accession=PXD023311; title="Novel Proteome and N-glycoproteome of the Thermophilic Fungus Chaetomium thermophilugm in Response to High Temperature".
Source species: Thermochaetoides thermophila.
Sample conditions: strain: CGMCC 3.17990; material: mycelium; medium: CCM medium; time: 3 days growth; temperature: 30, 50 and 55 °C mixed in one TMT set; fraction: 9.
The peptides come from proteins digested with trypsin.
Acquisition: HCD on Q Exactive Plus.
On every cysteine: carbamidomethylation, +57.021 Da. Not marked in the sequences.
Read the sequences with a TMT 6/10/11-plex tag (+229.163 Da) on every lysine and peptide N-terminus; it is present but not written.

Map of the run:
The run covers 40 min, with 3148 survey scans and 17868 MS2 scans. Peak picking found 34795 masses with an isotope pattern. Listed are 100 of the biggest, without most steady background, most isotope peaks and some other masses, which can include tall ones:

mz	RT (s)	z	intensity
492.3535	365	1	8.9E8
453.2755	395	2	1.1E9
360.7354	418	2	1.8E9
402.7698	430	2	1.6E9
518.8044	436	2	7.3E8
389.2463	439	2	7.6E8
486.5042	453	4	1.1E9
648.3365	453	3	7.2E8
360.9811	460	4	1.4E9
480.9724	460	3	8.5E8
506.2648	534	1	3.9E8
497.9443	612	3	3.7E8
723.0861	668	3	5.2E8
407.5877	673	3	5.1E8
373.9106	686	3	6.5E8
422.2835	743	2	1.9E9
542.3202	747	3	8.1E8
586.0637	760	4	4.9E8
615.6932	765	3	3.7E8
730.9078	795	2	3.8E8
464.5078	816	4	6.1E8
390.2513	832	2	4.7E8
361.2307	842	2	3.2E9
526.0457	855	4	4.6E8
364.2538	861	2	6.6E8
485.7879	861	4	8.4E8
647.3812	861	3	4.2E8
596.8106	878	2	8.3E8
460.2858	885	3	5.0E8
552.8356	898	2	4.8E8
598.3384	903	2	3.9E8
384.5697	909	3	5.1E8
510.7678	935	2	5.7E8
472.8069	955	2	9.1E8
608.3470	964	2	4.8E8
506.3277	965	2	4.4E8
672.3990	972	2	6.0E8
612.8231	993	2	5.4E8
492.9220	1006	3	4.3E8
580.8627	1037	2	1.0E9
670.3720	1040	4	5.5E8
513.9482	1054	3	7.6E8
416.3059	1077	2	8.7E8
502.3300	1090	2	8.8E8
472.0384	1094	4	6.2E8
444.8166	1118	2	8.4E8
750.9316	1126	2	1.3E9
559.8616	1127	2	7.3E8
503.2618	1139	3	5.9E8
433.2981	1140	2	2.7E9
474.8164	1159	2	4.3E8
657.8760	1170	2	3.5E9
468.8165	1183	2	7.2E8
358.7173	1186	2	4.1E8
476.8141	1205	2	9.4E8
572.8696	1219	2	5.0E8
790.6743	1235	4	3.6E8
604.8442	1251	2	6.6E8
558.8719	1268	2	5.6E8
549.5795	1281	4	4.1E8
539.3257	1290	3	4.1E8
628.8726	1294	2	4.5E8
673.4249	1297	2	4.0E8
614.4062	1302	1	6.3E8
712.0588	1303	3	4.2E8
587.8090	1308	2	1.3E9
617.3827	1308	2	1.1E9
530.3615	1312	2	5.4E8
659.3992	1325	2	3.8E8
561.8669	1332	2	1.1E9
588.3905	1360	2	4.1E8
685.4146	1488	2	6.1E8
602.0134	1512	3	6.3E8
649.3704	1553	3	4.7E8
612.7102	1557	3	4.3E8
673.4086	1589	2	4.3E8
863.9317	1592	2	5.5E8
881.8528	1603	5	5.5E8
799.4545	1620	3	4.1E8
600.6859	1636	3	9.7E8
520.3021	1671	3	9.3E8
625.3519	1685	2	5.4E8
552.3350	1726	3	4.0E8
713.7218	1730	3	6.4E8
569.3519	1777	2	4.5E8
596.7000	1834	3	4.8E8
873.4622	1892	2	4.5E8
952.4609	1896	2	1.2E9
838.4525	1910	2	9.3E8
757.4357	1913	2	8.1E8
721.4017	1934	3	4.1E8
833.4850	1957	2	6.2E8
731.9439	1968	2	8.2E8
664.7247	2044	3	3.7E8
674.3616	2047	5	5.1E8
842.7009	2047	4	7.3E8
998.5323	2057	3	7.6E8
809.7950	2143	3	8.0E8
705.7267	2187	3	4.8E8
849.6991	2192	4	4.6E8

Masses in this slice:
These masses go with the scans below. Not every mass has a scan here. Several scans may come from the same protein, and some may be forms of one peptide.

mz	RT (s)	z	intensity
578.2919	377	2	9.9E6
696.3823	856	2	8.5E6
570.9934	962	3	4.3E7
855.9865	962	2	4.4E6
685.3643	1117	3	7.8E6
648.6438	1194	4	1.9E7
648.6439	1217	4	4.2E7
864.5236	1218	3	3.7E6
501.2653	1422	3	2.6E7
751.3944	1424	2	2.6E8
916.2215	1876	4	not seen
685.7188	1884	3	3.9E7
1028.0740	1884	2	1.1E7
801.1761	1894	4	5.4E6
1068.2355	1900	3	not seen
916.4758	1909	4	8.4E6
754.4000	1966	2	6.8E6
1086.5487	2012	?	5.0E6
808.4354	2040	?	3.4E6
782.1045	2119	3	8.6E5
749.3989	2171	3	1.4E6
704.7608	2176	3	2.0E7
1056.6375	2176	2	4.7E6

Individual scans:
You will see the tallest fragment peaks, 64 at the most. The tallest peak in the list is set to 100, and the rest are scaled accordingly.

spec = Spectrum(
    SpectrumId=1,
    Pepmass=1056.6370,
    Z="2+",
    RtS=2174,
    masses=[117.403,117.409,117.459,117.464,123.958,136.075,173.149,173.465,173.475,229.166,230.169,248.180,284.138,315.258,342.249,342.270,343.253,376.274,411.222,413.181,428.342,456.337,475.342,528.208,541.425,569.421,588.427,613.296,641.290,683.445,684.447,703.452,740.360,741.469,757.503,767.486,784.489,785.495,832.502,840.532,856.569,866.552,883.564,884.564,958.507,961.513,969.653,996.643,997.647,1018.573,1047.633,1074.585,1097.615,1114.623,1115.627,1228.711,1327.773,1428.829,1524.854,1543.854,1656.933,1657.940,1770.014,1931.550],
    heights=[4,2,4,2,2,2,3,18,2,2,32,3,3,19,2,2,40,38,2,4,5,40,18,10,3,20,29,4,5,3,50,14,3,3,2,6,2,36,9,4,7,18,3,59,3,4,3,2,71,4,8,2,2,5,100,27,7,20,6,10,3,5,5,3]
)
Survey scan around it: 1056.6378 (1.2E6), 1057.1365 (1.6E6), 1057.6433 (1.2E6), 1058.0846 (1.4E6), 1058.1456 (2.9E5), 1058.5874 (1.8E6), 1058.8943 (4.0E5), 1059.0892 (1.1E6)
Suggested sequence: IIIDTVLPWEDIVK
Match confidence: 0.99
Close rivals: none in contention
Labelled peaks: 230.169 = whole tag; 284.138 = internal PW; 315.258 = a1; 343.253 = b1; 376.274 = y1; 413.181 = internal PWE; 428.342 = a2; 456.337 = b2; 475.342 = y2; 528.208 = internal PWED; 541.425 = a3; 569.421 = b3; 588.427 = y3; 641.290 = internal PWEDI; 684.447 = b4; 703.452 = y4; 740.360 = internal PWEDIV; 757.503 = a5; 767.486 = b5-H2O; 785.495 = b5; 832.502 = y5; 856.569 = a6; 866.552 = b6-H2O; 884.564 = b6; 969.653 = a7; 997.647 = b7; 1018.573 = y6; 1047.633 = prec-H2O++; 1097.615 = y7-H2O; 1115.627 = y7; 1228.711 = y8; 1327.773 = y9; 1428.829 = y10; 1524.854 = b11; 1543.854 = y11; 1656.933 = y12; 1657.940 = y12 iso1; 1770.014 = y13

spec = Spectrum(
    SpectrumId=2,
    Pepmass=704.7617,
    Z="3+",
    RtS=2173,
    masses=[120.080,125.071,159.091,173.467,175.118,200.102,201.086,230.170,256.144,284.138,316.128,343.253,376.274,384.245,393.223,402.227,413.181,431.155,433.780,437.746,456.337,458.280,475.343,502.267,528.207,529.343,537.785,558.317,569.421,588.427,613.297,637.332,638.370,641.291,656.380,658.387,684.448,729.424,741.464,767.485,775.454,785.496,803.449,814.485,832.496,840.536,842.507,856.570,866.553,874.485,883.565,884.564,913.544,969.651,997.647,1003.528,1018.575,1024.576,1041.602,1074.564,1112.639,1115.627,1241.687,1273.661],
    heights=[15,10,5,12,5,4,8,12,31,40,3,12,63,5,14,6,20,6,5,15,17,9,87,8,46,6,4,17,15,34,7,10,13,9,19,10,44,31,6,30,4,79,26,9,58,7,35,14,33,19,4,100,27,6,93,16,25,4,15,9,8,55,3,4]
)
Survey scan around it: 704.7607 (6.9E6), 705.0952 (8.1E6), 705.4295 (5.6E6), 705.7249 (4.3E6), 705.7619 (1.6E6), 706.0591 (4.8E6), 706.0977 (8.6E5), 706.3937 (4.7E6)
Same neutral mass as scan 1, at another charge and at about the same time. The peaks in common include that scan's b6, b7, y1, y2, y3, y5, y6 and y7.
Suggested sequence: IIIDTVLPWEDIVK
Match confidence: 0.99
Close rivals: none in contention
Labelled peaks: 159.091 = Imm-W; 230.170 = whole tag; 256.144 = internal PW-CO; 284.138 = internal PW; 316.128 = internal WE; 343.253 = b1; 376.274 = y1; 413.181 = internal PWE; 431.155 = internal WED; 456.337 = b2; 475.343 = y2; 528.207 = internal PWED; 558.317 = y7++; 569.421 = b3; 588.427 = y3; 641.291 = internal PWEDI; 684.448 = b4; 767.485 = b5-H2O; 785.496 = b5; 814.485 = y5-H2O; 832.496 = y5; 856.570 = a6; 866.553 = b6-H2O; 884.564 = b6; 969.651 = a7; 997.647 = b7; 1018.575 = y6; 1115.627 = y7
Likely co-fragmented peptide: DLPTFAEAQAIAEQIIR (3+), giving 175.118 = y1; 458.280 = b2; 529.343 = y4; 656.380 = b4; 658.387 = y5; 729.424 = y6; 803.449 = b5; 842.507 = y7; 874.485 = b6; 913.544 = y8; 1003.528 = b7; 1041.602 = y9; 1074.564 = b8; 1112.639 = y10; 1241.687 = y11; 1273.661 = b10

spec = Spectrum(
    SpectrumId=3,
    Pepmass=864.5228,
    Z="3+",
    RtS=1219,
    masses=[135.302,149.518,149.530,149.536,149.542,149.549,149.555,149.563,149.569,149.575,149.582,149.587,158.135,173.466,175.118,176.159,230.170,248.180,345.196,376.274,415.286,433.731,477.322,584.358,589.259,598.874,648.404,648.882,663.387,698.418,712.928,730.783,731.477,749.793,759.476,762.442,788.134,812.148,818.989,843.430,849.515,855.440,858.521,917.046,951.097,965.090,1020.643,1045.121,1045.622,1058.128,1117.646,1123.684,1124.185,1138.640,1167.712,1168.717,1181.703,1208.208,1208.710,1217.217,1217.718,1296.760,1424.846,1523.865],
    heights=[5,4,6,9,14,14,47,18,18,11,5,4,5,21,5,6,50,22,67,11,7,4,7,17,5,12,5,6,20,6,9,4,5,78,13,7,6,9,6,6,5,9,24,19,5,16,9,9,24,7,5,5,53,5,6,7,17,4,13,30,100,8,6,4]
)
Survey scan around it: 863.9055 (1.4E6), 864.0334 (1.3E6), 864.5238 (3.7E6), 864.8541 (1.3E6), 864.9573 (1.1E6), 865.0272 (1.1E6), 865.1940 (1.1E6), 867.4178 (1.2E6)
Suggested sequence: N(deam)GKPVIQVEFKGETK
Match confidence: 0.99
Close rivals: none in contention
Labelled peaks: 230.170 = whole tag; 345.196 = b1; 376.274 = y1; 477.322 = y2; 584.358 = y6++; 598.874 = b7++; 648.404 = b8++; 648.882 = y7++; 663.387 = y4; 698.418 = y8++; 712.928 = b9++; 730.783 = y13+++; 731.477 = a3; 749.793 = y14+++; 759.476 = b3; 762.442 = y9++; 818.989 = y10++; 858.521 = prec-H2O+++; 917.046 = y12++; 965.090 = b11++; 1020.643 = y5; 1058.128 = b13++; 1124.185 = y14++; 1167.712 = y6; 1168.717 = y6 iso1; 1296.760 = y7; 1424.846 = b9; 1523.865 = y9

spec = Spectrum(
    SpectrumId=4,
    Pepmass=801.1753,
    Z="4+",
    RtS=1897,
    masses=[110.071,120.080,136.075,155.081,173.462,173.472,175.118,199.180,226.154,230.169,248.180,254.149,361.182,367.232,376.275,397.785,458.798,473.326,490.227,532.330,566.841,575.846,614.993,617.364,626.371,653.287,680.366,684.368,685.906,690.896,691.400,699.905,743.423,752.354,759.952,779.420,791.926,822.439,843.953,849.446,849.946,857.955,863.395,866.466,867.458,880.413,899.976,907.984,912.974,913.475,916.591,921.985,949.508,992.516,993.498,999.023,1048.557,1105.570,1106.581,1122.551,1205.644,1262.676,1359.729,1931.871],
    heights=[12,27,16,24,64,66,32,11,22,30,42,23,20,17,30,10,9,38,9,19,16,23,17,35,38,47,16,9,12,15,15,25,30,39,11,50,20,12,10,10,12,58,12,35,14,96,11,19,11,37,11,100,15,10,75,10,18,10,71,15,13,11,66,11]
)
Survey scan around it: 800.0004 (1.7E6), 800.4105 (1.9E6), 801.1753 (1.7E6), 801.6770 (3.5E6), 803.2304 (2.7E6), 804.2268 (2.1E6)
Suggested sequence: KSEIFSTFSDNQPGVLIQVYEGER
Match confidence: 0.99
Close rivals: none in contention
Labelled peaks: 120.080 = Imm-F; 136.075 = Imm-Y; 155.081 = internal PG; 175.118 = y1; 230.169 = whole tag; 254.149 = internal PGV; 361.182 = y3; 367.232 = internal PGVL; 458.798 = b4++; 490.227 = y4; 532.330 = b5++; 566.841 = b6-H2O++; 575.846 = b6++; 617.364 = b7-H2O++; 626.371 = b7++; 653.287 = y5; 680.366 = y12++; 690.896 = b8-H2O++; 691.400 = b8-NH3++; 699.905 = b8++; 743.423 = b9++; 752.354 = y6; 791.926 = b10-H2O++; 849.446 = b11-NH3++; 849.946 = b11-NH3++ iso1; 857.955 = b11++; 863.395 = y7-NH3; 880.413 = y7; 912.974 = b12-H2O++; 913.475 = b12-NH3++; 916.591 = b4; 921.985 = b12++; 993.498 = y8; 999.023 = b14++; 1048.557 = b15++; 1106.581 = y9; 1205.644 = y10; 1262.676 = y11; 1359.729 = y12

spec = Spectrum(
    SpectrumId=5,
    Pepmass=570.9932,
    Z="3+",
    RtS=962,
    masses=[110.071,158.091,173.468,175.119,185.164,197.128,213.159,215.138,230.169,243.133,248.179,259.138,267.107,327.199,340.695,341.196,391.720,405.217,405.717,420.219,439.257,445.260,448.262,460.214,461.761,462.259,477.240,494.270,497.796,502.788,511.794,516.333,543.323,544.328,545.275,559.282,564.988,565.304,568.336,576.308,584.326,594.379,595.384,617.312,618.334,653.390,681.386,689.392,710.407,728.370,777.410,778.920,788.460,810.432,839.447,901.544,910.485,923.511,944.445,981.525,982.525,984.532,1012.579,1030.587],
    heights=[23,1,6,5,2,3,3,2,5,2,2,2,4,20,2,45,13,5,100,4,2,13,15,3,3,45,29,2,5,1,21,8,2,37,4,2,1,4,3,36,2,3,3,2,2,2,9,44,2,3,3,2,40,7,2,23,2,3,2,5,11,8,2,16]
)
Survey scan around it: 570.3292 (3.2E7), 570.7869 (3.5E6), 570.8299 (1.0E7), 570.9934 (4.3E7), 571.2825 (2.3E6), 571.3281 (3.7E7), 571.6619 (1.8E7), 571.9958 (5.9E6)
Suggested sequence: SQVHEIVLVGGSTR
Match confidence: 0.99
Close rivals: none in contention
Labelled peaks: 110.071 = Imm-H; 158.091 = y1-NH3; 175.119 = y1; 185.164 = internal IV-CO; 213.159 = internal IV; 215.138 = internal EI-CO; 230.169 = whole tag; 243.133 = internal EI; 259.138 = y2-NH3; 267.107 = internal HE; 327.199 = internal LVGG; 341.196 = b4++; 405.717 = b5++; 420.219 = y4; 445.260 = b2; 460.214 = y5-NH3; 462.259 = b6++; 477.240 = y5; 502.788 = b7-H2O++; 511.794 = b7++; 516.333 = a3; 544.328 = b3; 559.282 = y6-NH3; 564.988 = prec-H2O+++; 568.336 = b8++; 576.308 = y6; 584.326 = y11++; 653.390 = a4; 681.386 = b4; 689.392 = y7; 788.460 = y8; 810.432 = b5; 901.544 = y9; 923.511 = b6; 1012.579 = y10-H2O; 1030.587 = y10

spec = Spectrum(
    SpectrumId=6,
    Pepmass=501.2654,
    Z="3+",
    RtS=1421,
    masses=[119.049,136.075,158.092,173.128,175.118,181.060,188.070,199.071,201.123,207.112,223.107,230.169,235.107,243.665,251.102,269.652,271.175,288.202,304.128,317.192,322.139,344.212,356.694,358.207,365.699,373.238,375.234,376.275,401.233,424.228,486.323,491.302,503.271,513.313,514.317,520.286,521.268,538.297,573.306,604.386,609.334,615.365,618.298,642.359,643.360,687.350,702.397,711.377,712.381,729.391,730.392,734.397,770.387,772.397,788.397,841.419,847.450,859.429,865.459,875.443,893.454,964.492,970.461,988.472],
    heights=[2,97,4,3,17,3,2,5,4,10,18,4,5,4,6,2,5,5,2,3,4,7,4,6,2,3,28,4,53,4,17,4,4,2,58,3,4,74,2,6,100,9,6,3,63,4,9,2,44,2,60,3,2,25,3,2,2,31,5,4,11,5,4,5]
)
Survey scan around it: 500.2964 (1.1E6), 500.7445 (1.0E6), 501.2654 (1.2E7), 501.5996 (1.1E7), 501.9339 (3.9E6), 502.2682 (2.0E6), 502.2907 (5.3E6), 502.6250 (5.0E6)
Suggested sequence: NGLESYAYSLR
Match confidence: 0.99
Close rivals: none in contention
Labelled peaks: 136.075 = Imm-Y; 158.092 = y1-NH3; 173.128 = internal SL-CO; 175.118 = y1; 201.123 = internal SL; 207.112 = internal YA-CO; 223.107 = internal SY-CO; 230.169 = whole tag; 235.107 = internal YA; 251.102 = internal SY; 269.652 = y4++; 271.175 = y2-NH3; 288.202 = y2; 304.128 = internal SYA-H2O; 322.139 = internal SYA; 344.212 = b1; 358.207 = y3-NH3; 373.238 = a2; 375.234 = y3; 401.233 = b2; 486.323 = a3; 514.317 = b3; 520.286 = y4-H2O; 521.268 = y4-NH3; 538.297 = y4; 609.334 = y5; 615.365 = a4; 643.360 = b4; 702.397 = a5; 712.381 = b5-H2O; 730.392 = b5; 772.397 = y6; 841.419 = y7-H2O; 859.429 = y7; 865.459 = a6; 875.443 = b6-H2O; 893.454 = b6; 964.492 = b7; 970.461 = y8-H2O; 988.472 = y8

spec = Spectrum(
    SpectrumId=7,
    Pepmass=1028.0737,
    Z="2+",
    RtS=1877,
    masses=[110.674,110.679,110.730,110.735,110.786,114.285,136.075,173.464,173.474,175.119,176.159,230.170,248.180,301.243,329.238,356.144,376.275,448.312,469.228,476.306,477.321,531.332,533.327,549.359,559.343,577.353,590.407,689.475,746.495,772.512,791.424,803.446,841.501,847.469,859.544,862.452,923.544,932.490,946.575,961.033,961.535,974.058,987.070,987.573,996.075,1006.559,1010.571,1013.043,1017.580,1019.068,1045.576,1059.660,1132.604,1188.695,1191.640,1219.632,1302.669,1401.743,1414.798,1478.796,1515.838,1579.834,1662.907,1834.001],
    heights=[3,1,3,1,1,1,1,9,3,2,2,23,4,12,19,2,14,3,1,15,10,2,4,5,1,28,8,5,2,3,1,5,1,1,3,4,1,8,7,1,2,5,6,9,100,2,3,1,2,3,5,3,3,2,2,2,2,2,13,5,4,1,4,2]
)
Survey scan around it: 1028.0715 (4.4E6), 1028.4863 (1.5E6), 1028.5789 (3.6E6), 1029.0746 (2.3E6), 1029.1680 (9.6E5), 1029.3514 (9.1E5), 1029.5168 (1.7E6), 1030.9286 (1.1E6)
Suggested sequence: VFTPEEISSM(ox)VLTK
Match confidence: 0.99
Close rivals: none in contention
Labelled peaks: 230.170 = whole tag; 301.243 = a1; 329.238 = b1; 356.144 = internal PEE; 376.275 = y1; 448.312 = a2; 469.228 = internal PEEI; 476.306 = b2; 477.321 = y2; 549.359 = a3; 559.343 = b3-H2O; 577.353 = b3; 590.407 = y3; 689.475 = y4; 772.512 = y5-CH4SO; 803.446 = b5; 859.544 = y6-CH4SO; 923.544 = y6; 932.490 = b6; 946.575 = y7-CH4SO; 996.075 = prec-CH4SO++; 1010.571 = y7; 1017.580 = a7; 1019.068 = prec-H2O++; 1045.576 = b7; 1059.660 = y8-CH4SO; 1132.604 = b8; 1188.695 = y9-CH4SO; 1191.640 = a9; 1219.632 = b9; 1302.669 = b10-CH4SO; 1401.743 = b11-CH4SO; 1414.798 = y11-CH4SO; 1478.796 = y11; 1515.838 = y12-CH4SO; 1579.834 = y12; 1662.907 = y13-CH4SO

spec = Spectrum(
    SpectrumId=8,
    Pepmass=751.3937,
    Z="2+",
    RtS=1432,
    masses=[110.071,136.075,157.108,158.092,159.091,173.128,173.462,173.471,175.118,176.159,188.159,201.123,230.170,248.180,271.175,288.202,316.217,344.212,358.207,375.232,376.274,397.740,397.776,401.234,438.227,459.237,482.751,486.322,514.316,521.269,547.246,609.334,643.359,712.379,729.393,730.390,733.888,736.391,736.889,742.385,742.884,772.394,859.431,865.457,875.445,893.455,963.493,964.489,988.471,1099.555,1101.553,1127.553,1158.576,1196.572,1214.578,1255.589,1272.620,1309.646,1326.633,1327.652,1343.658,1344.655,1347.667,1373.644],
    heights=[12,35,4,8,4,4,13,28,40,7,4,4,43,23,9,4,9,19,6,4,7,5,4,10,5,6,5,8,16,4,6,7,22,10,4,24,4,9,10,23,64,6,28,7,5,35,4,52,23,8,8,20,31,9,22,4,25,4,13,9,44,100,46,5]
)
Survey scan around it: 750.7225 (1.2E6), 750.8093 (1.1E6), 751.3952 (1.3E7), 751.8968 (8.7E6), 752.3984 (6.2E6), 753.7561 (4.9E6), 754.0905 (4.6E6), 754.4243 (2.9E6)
Same neutral mass as scan 6, at another charge and at about the same time. Recurring here: that scan's b7, y1, y2, y3, y5, y6, y7 and y8.
Suggested sequence: NGLESYAYSLR
Match confidence: 0.99
Close rivals: none in contention
Labelled peaks: 136.075 = Imm-Y; 157.108 = y1-H2O; 158.092 = y1-NH3; 173.128 = internal SL-CO; 175.118 = y1; 201.123 = internal SL; 230.170 = whole tag; 271.175 = y2-NH3; 288.202 = y2; 316.217 = a1; 344.212 = b1; 358.207 = y3-NH3; 375.232 = y3; 401.234 = b2; 486.322 = a3; 514.316 = b3; 521.269 = y4-NH3; 609.334 = y5; 643.359 = b4; 712.379 = b5-H2O; 730.390 = b5; 742.385 = prec-H2O++; 742.884 = prec-NH3++; 772.394 = y6; 859.431 = y7; 865.457 = a6; 875.445 = b6-H2O; 893.455 = b6; 964.489 = b7; 988.471 = y8; 1099.555 = a8; 1101.553 = y9; 1127.553 = b8; 1158.576 = y10; 1196.572 = b9-H2O; 1214.578 = b9

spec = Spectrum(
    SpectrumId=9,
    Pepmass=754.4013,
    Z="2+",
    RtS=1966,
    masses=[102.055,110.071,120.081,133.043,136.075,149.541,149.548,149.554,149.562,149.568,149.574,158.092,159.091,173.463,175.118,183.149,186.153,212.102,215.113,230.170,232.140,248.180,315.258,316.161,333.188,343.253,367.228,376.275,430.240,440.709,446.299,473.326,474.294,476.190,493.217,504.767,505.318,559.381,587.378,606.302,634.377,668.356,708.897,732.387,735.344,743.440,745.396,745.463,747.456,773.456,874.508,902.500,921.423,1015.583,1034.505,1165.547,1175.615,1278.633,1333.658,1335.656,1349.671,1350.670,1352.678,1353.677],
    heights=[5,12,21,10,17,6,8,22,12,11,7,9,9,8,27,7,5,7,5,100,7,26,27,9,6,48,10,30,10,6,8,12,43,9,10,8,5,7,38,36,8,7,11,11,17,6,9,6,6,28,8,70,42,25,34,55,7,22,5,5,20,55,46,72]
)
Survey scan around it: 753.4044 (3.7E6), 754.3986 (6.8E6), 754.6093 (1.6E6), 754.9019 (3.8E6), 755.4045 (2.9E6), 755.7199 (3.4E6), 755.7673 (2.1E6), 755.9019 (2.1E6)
Suggested sequence: LMLWEICTGR
Match confidence: 0.99
Close rivals: none in contention
Labelled peaks: 102.055 = Imm-E; 133.043 = Imm-C(cam); 158.092 = y1-NH3; 159.091 = Imm-W; 175.118 = y1; 215.113 = y2-NH3; 230.170 = whole tag; 232.140 = y2; 315.258 = a1; 316.161 = y3-NH3; 333.188 = y3; 343.253 = b1; 446.299 = a2; 474.294 = b2; 476.190 = y4-NH3; 493.217 = y4; 559.381 = a3; 587.378 = b3; 606.302 = y5; 735.344 = y6; 745.396 = prec-H2O++; 745.463 = a4; 773.456 = b4; 874.508 = a5; 902.500 = b5; 921.423 = y7; 1015.583 = b6; 1034.505 = y8; 1165.547 = y9; 1175.615 = b7

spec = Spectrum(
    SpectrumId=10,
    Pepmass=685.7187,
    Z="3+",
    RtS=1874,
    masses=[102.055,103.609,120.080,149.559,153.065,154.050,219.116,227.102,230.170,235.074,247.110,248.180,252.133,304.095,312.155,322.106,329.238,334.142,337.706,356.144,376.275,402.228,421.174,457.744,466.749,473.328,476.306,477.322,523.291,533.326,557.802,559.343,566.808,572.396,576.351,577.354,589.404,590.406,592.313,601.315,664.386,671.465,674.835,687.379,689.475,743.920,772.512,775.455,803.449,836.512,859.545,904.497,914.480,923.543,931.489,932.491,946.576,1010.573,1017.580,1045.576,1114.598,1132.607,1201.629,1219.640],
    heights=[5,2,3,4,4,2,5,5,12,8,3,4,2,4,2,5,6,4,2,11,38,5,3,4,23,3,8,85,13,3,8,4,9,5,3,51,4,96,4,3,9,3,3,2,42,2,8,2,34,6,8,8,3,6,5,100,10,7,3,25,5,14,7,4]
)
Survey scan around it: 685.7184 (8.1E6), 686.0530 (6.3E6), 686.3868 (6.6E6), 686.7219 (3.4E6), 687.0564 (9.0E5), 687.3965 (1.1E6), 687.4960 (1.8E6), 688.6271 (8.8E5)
The same neutral mass as scan 7, in a different charge state and at about the same time. Recurring here: that scan's b8, b9, y1, y2, y3, y4, y6 and y7.
Suggested sequence: VFTPEEISSM(ox)VLTK
Match confidence: 0.99
Close rivals: none in contention
Labelled peaks: 102.055 = Imm-E; 120.080 = Imm-F; 219.116 = internal M(ox)V-CO; 227.102 = internal PE; 230.170 = whole tag; 235.074 = internal SM(ox); 247.110 = internal M(ox)V; 304.095 = internal SSM(ox)-H2O; 322.106 = internal SSM(ox); 329.238 = b1; 334.142 = internal SM(ox)V; 356.144 = internal PEE; 376.275 = y1; 421.174 = internal SSM(ox)V; 476.306 = b2; 477.322 = y2; 559.343 = b3-H2O; 572.396 = y3-H2O; 577.354 = b3; 590.406 = y3; 664.386 = prec-CH4SO+++; 671.465 = y4-H2O; 689.475 = y4; 772.512 = y5-CH4SO; 775.455 = a5; 803.449 = b5; 836.512 = y5; 859.545 = y6-CH4SO; 904.497 = a6; 914.480 = b6-H2O; 923.543 = y6; 932.491 = b6; 946.576 = y7-CH4SO; 1010.573 = y7; 1017.580 = a7; 1045.576 = b7; 1114.598 = b8-H2O; 1132.607 = b8; 1201.629 = b9-H2O; 1219.640 = b9

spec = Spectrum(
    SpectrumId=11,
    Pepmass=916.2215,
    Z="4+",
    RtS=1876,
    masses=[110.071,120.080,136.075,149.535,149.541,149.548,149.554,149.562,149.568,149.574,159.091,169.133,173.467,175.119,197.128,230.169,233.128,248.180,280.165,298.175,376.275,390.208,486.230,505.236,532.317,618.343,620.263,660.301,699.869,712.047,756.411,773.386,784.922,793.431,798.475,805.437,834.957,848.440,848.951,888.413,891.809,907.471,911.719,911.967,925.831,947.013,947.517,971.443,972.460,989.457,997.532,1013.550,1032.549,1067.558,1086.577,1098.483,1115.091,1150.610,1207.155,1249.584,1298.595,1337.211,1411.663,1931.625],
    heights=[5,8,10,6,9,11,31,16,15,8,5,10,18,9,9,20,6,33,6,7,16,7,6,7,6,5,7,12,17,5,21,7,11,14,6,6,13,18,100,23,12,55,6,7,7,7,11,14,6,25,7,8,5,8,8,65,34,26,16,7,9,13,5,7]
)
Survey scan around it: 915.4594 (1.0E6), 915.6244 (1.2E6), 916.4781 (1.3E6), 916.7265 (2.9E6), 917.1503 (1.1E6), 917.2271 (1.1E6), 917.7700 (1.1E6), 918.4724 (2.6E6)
Suggested sequence: MKETAESYLGQPVTSAVITVPAYFN(deam)DSQR
Match confidence: 0.98
Close rivals: none in contention
Labelled peaks: 120.080 = Imm-F; 136.075 = Imm-Y; 175.119 = y1; 230.169 = whole tag; 280.165 = internal PVT-H2O; 298.175 = internal PVT; 390.208 = y3; 505.236 = y4; 618.343 = b7++; 620.263 = y5; 699.869 = b8++; 756.411 = b9++; 784.922 = b10++; 848.951 = b11++; 911.719 = prec-H2O++++; 911.967 = prec-NH3++++; 947.013 = b13++; 947.517 = b13++ iso1; 997.532 = b14++; 1032.549 = b15-NH3++; 1067.558 = b16-H2O++; 1098.483 = y9; 1298.595 = y11

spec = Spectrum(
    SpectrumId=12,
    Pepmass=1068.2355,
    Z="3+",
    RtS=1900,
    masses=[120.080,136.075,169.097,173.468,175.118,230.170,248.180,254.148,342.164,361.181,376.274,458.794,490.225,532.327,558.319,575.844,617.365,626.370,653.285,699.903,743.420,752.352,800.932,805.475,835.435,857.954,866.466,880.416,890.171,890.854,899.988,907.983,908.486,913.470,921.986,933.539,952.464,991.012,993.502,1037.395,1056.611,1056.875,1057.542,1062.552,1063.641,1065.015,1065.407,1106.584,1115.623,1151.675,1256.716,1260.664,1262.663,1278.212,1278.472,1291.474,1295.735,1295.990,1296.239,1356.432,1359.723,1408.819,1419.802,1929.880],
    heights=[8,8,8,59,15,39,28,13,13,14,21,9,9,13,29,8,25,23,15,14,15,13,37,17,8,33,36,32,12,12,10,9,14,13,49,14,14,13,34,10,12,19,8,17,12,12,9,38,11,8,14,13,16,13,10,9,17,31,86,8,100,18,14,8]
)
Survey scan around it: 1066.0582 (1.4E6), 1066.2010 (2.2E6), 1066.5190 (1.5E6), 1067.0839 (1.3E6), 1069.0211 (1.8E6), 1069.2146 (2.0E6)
Suggested sequence: KSEIFSTFSDNQPGVLIQVYEGER isolated at M+1
Match confidence: 0.99
Close rivals: none in contention
Labelled peaks: 120.080 = Imm-F; 136.075 = Imm-Y; 175.118 = y1; 230.170 = whole tag; 254.148 = internal PGV; 361.181 = y3; 458.794 = b4++; 490.225 = y4; 532.327 = b5++; 575.844 = b6++; 617.365 = b7-H2O++; 626.370 = b7++; 653.285 = y5; 699.903 = b8++; 743.420 = b9++; 752.352 = y6; 800.932 = b10++; 857.954 = b11++; 880.416 = y7; 913.470 = b12-NH3++; 921.986 = b12++; 993.502 = y8; 1063.641 = b5; 1106.584 = y9; 1262.663 = y11; 1359.723 = y12

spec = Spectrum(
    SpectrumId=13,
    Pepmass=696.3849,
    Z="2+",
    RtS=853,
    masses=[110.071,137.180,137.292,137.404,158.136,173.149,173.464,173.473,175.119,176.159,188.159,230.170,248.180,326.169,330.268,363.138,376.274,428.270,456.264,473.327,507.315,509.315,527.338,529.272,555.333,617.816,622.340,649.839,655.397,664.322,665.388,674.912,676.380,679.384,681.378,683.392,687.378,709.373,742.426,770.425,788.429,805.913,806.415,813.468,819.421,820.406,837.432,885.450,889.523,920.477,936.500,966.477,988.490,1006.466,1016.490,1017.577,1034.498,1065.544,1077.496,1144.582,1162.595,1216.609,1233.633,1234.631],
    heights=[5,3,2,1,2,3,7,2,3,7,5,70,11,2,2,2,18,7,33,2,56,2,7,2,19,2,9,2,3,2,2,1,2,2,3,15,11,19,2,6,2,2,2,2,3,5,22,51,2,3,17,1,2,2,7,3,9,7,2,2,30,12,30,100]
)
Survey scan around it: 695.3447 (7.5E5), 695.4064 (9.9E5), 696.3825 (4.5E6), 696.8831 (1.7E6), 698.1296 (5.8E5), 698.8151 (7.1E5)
Suggested sequence: PEVQSDMK
Match confidence: 0.99
Close rivals: none in contention
Labelled peaks: 230.170 = whole tag; 376.274 = y1; 428.270 = a2; 456.264 = b2; 507.315 = y2; 527.338 = a3; 555.333 = b3; 622.340 = y3; 655.397 = a4; 683.392 = b4; 687.378 = prec-H2O++; 709.373 = y4; 742.426 = a5; 770.425 = b5; 819.421 = y5-H2O; 820.406 = y5-NH3; 837.432 = y5; 885.450 = b6; 936.500 = y6; 988.490 = a7; 1016.490 = b7; 1065.544 = y7

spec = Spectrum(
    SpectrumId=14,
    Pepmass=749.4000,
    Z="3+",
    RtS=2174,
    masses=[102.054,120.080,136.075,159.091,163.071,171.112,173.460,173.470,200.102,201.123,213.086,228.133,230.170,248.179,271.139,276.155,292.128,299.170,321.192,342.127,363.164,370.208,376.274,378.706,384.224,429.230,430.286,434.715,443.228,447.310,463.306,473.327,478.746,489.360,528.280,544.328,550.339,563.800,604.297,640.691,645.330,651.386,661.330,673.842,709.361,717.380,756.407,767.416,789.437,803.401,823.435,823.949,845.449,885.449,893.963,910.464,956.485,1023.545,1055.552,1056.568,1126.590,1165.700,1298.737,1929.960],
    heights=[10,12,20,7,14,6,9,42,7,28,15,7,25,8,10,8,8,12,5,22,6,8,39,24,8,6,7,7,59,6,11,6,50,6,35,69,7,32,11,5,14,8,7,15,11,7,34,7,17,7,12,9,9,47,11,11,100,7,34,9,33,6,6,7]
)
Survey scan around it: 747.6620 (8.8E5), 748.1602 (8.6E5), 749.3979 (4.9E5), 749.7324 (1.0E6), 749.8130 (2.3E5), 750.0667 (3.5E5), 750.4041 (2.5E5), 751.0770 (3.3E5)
Suggested sequence: SINPDEAVAYGAAVQAAILSG
Match confidence: 0.99
Close rivals: none in contention
Labelled peaks: 102.054 = Imm-E; 136.075 = Imm-Y; 163.071 = y2; 200.102 = internal GAA; 230.170 = whole tag; 271.139 = internal QAA; 276.155 = y3; 292.128 = internal AYG; 299.170 = internal AVQ; 342.127 = internal PDE; 363.164 = internal AYGA; 370.208 = internal AAVQ; 384.224 = internal QAAI; 430.286 = b2; 544.328 = b3; 756.407 = b5; 885.449 = b6; 956.485 = b7; 1055.552 = b8; 1126.590 = b9

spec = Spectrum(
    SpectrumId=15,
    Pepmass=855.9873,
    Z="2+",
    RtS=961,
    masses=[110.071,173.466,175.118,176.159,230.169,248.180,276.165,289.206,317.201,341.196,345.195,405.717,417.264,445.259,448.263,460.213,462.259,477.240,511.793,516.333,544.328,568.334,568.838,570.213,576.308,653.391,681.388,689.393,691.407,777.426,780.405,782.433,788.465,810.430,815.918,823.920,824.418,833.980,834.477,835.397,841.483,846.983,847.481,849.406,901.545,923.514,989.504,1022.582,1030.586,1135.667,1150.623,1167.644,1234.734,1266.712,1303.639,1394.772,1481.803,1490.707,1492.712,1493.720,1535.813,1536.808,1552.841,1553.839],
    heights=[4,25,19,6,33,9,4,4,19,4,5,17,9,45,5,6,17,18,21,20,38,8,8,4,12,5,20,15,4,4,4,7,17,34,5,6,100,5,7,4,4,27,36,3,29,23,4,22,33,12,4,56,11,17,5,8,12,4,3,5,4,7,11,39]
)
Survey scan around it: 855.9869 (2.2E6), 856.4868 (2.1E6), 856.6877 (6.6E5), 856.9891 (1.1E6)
Same neutral mass as scan 5, in a different charge state and at about the same time. Shared peaks include scan 5's b8++, y1, y5, y6, y7, y8, y9 and y10.
Suggested sequence: SQVHEIVLVGGSTR
Match confidence: 0.99
Close rivals: none in contention
Labelled peaks: 110.071 = Imm-H; 175.118 = y1; 230.169 = whole tag; 276.165 = y2; 289.206 = a1; 317.201 = b1; 417.264 = a2; 445.259 = b2; 460.213 = y5-NH3; 477.240 = y5; 511.793 = b7++; 516.333 = a3; 544.328 = b3; 568.334 = b8++; 568.838 = b8++ iso1; 576.308 = y6; 653.391 = a4; 681.388 = b4; 689.393 = y7; 782.433 = a5; 788.465 = y8; 810.430 = b5; 846.983 = prec-H2O++; 847.481 = prec-NH3++; 901.545 = y9; 923.514 = b6; 1022.582 = b7; 1030.586 = y10; 1135.667 = b8; 1150.623 = y11-NH3; 1167.644 = y11; 1234.734 = b9; 1266.712 = y12; 1394.772 = y13

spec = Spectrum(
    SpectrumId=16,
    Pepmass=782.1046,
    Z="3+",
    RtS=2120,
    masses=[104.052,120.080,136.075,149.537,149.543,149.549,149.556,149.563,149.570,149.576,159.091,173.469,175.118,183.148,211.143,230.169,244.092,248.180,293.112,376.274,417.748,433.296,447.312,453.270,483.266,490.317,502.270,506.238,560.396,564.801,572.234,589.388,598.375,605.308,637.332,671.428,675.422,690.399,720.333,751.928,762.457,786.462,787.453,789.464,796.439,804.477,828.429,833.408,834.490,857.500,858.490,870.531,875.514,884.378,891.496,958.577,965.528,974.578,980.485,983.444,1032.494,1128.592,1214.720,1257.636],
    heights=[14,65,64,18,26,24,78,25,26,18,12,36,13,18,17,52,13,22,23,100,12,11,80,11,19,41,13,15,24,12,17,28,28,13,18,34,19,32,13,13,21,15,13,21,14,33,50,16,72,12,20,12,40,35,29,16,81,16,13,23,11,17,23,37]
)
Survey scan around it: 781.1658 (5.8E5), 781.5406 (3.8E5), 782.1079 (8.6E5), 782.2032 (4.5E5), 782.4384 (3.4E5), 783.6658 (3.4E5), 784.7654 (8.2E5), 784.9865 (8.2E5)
Suggested sequence: VLGTAYMYELVANTVNK
Match confidence: 0.99
Close rivals: none in contention
Labelled peaks: 104.052 = Imm-M; 136.075 = Imm-Y; 230.169 = whole tag; 293.112 = internal YE; 376.274 = y1; 490.317 = y2; 589.388 = y3; 671.428 = b5; 786.462 = y5-H2O; 787.453 = y5-NH3; 804.477 = y5; 828.429 = y12-H2O++; 834.490 = b6; 857.500 = y6-H2O; 858.490 = y6-NH3; 875.514 = y6; 965.528 = b7; 974.578 = y7; 1128.592 = b8; 1257.636 = b9

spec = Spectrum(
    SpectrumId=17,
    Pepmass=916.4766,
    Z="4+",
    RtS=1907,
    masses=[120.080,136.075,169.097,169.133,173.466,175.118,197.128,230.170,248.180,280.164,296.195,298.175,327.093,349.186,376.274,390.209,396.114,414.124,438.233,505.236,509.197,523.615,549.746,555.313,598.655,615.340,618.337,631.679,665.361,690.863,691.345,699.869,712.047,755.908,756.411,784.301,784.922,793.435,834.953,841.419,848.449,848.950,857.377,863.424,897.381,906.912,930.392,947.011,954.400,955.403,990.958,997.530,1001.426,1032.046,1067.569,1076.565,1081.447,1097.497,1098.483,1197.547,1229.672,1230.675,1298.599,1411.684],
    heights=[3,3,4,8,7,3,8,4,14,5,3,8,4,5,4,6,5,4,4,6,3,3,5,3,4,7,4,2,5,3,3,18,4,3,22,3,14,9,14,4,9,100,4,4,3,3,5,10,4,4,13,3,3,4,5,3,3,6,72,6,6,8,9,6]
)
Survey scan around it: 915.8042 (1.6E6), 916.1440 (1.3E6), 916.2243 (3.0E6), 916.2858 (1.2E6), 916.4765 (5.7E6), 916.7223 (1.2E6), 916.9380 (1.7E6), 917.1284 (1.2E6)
Suggested sequence: MKETAESYLGQPVTSAVITVPAYFN(deam)DSQR isolated at M+1
Match confidence: 0.90
Close rivals: none in contention
Labelled peaks: 120.080 = Imm-F; 136.075 = Imm-Y; 169.097 = internal PA; 169.133 = internal PV-CO; 175.118 = y1; 197.128 = internal PV; 230.170 = whole tag; 280.164 = internal PVT-H2O; 298.175 = internal PVT; 390.209 = y3; 505.236 = y4; 549.746 = y9++; 555.313 = internal PVTSAV; 618.337 = b7++; 690.863 = b8-H2O++; 699.869 = b8++; 756.411 = b9++; 784.922 = b10++; 848.950 = b11++; 930.392 = y7; 947.011 = b13++; 997.530 = b14++; 1001.426 = y8; 1032.046 = b15-H2O++; 1067.569 = b16-H2O++; 1076.565 = b16++; 1081.447 = y9-NH3; 1098.483 = y9; 1197.547 = y10; 1298.599 = y11; 1411.684 = y12

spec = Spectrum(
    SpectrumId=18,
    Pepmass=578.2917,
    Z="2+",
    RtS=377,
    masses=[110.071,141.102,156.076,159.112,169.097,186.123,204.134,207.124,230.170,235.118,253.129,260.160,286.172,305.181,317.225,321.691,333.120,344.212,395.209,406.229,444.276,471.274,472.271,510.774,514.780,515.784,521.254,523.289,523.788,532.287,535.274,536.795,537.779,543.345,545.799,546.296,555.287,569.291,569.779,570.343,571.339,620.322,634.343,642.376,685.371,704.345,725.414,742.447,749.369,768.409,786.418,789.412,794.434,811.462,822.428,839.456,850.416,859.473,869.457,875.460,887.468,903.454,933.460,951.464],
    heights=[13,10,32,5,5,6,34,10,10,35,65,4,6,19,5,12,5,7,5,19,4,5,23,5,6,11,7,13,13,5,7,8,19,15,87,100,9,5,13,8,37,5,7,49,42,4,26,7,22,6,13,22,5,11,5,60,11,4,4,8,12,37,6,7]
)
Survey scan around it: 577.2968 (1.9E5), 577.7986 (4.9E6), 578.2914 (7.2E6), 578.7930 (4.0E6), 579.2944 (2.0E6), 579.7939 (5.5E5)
Suggested sequence: NQVAM(ox)NPH
Match confidence: 0.99
Close rivals: none in contention
Labelled peaks: 110.071 = Imm-H; 156.076 = y1; 230.170 = whole tag; 235.118 = y2-H2O; 253.129 = y2; 333.120 = internal AM(ox)N; 344.212 = b1; 444.276 = a2; 472.271 = b2; 543.345 = a3; 546.296 = prec-CH4SO++; 569.291 = prec-H2O++; 569.779 = prec-NH3++; 571.339 = b3; 642.376 = b4; 725.414 = b5-CH4SO; 789.412 = b5; 839.456 = b6-CH4SO; 875.460 = a6; 903.454 = b6

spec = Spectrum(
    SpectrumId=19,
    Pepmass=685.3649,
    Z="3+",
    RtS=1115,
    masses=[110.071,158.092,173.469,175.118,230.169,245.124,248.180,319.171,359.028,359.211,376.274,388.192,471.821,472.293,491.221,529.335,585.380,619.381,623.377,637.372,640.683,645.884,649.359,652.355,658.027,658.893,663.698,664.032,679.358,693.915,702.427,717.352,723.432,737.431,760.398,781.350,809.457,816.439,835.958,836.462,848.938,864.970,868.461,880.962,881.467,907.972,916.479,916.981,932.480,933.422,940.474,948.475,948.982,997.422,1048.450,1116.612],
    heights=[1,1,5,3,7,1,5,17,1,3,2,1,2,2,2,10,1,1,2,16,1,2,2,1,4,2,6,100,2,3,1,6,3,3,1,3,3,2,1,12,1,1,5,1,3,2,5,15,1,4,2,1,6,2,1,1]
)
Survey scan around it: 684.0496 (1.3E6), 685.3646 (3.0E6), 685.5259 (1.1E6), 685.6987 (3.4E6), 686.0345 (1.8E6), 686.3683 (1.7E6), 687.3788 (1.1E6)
Suggested sequence: ELLKDTDLSM(ox)DGSR
Match confidence: 0.99
Close rivals: none in contention
Labelled peaks: 158.092 = y1-NH3; 175.118 = y1; 230.169 = whole tag; 245.124 = y2-NH3; 319.171 = y3; 359.211 = b1; 471.821 = b4++; 472.293 = b2; 529.335 = b5++; 585.380 = b3; 637.372 = b7++; 664.032 = prec-CH4SO+++; 679.358 = prec-H2O+++; 693.915 = b8++; 717.352 = y7-CH4SO; 737.431 = b9++; 781.350 = y7; 868.461 = b11++; 933.422 = y9-CH4SO; 997.422 = y9; 1048.450 = y10-CH4SO

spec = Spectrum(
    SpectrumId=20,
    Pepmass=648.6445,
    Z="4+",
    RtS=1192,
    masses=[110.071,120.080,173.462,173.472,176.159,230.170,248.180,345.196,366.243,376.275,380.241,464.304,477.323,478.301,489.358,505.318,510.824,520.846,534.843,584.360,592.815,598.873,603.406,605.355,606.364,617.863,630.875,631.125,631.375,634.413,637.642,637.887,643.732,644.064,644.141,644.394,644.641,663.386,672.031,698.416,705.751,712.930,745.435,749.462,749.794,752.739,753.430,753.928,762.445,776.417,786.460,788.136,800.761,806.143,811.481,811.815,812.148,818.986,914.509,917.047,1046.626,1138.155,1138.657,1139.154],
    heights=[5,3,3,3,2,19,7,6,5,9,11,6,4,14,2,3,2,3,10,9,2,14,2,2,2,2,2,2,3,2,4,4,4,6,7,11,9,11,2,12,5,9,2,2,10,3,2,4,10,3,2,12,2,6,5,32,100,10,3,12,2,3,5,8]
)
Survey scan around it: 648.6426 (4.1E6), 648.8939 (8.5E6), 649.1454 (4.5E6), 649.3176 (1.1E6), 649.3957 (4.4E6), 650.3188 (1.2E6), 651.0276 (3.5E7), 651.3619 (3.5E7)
The same neutral mass as scan 3, in a different charge state and at about the same time. Shared peaks include that scan's y2, y4, y6++, y8++, y9++, y10++, y12++ and y14+++.
Suggested sequence: N(deam)GKPVIQVEFKGETK
Match confidence: 0.99
Close rivals: none in contention
Labelled peaks: 120.080 = Imm-F; 230.170 = whole tag; 345.196 = b1; 376.275 = y1; 380.241 = b3++; 477.323 = y2; 478.301 = b5++; 510.824 = y5++; 534.843 = b6++; 584.360 = y6++; 598.873 = b7++; 606.364 = y3; 643.732 = b11+++; 644.064 = b11+++ iso1; 644.141 = prec-H2O++++; 644.394 = prec-NH3++++; 644.641 = prec-NH3++++ iso1; 663.386 = y4; 698.416 = y8++; 705.751 = b13+++; 712.930 = b9++; 749.794 = y14+++; 753.928 = y9-NH3++; 762.445 = y9++; 786.460 = b10++; 818.986 = y10++; 917.047 = y12++

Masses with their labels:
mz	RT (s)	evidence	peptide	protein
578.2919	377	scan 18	NQVAM(ox)NPH	Heat shock protein 70-like protein (G0RYP6)
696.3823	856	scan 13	PEVQSDMK	Heat shock protein 70-like protein (G0RYP6)
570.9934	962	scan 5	SQVHEIVLVGGSTR	Heat shock protein 70-like protein (G0RYP6)
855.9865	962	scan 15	SQVHEIVLVGGSTR	Heat shock protein 70-like protein (G0RYP6)
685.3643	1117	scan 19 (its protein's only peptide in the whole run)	ELLKDTDLSM(ox)DGSR	NAD-dependent epimerase/dehydratase domain-containing protein (G0SDY4) (rests on one peptide)
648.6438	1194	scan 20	N(deam)GKPVIQVEFKGETK	Heat shock protein 70-like protein (G0RYP6)
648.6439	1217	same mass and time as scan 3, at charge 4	N(deam)GKPVIQVEFKGETK	Heat shock protein 70-like protein (G0RYP6)
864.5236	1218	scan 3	N(deam)GKPVIQVEFKGETK	Heat shock protein 70-like protein (G0RYP6)
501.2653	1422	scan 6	NGLESYAYSLR	Heat shock protein 70-like protein (G0RYP6)
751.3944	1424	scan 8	NGLESYAYSLR	Heat shock protein 70-like protein (G0RYP6)
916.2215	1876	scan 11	MKETAESYLGQPVTSAVITVPAYFN(deam)DSQR	Heat shock protein 70-like protein (G0RYP6)
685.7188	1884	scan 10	VFTPEEISSM(ox)VLTK	Heat shock protein 70-like protein (G0RYP6)
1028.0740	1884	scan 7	VFTPEEISSM(ox)VLTK	Heat shock protein 70-like protein (G0RYP6)
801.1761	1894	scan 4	KSEIFSTFSDNQPGVLIQVYEGER	Heat shock protein 70-like protein (G0RYP6)
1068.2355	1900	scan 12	KSEIFSTFSDNQPGVLIQVYEGER isolated at M+1	Heat shock protein 70-like protein (G0RYP6)
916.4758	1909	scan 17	MKETAESYLGQPVTSAVITVPAYFN(deam)DSQR isolated at M+1	Heat shock protein 70-like protein (G0RYP6)
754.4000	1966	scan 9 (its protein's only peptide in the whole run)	LMLWEICTGR	Pre-rRNA-processing protein IPI3 (G0S1T5) (rests on one peptide)
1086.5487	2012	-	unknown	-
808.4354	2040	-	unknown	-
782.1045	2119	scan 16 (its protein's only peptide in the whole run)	VLGTAYMYELVANTVNK	Putative cap-binding protein (G0SE05) (rests on one peptide)
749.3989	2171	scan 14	SINPDEAVAYGAAVQAAILSG	Heat shock protein 70-like protein (G0RYP6)
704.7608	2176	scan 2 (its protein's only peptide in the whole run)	IIIDTVLPWEDIVK	Quinone oxidoreductase-like protein (G0SDD8) (rests on one peptide)
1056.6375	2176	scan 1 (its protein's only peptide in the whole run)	IIIDTVLPWEDIVK	Quinone oxidoreductase-like protein (G0SDD8) (rests on one peptide)

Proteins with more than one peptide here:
- Scans 3, 4, 5, 6, 7, 8, 10, 11, 12, 13, 14, 15, 17, 18 and 20: 9 peptides of Heat shock protein 70-like protein (CTHT_0007430, G0RYP6, Chaetomium thermophilum). These scans cover residues 55-62, 79-86, 96-153, 327-340, 360-380, 423-446 and 539-549 of its 649 residues.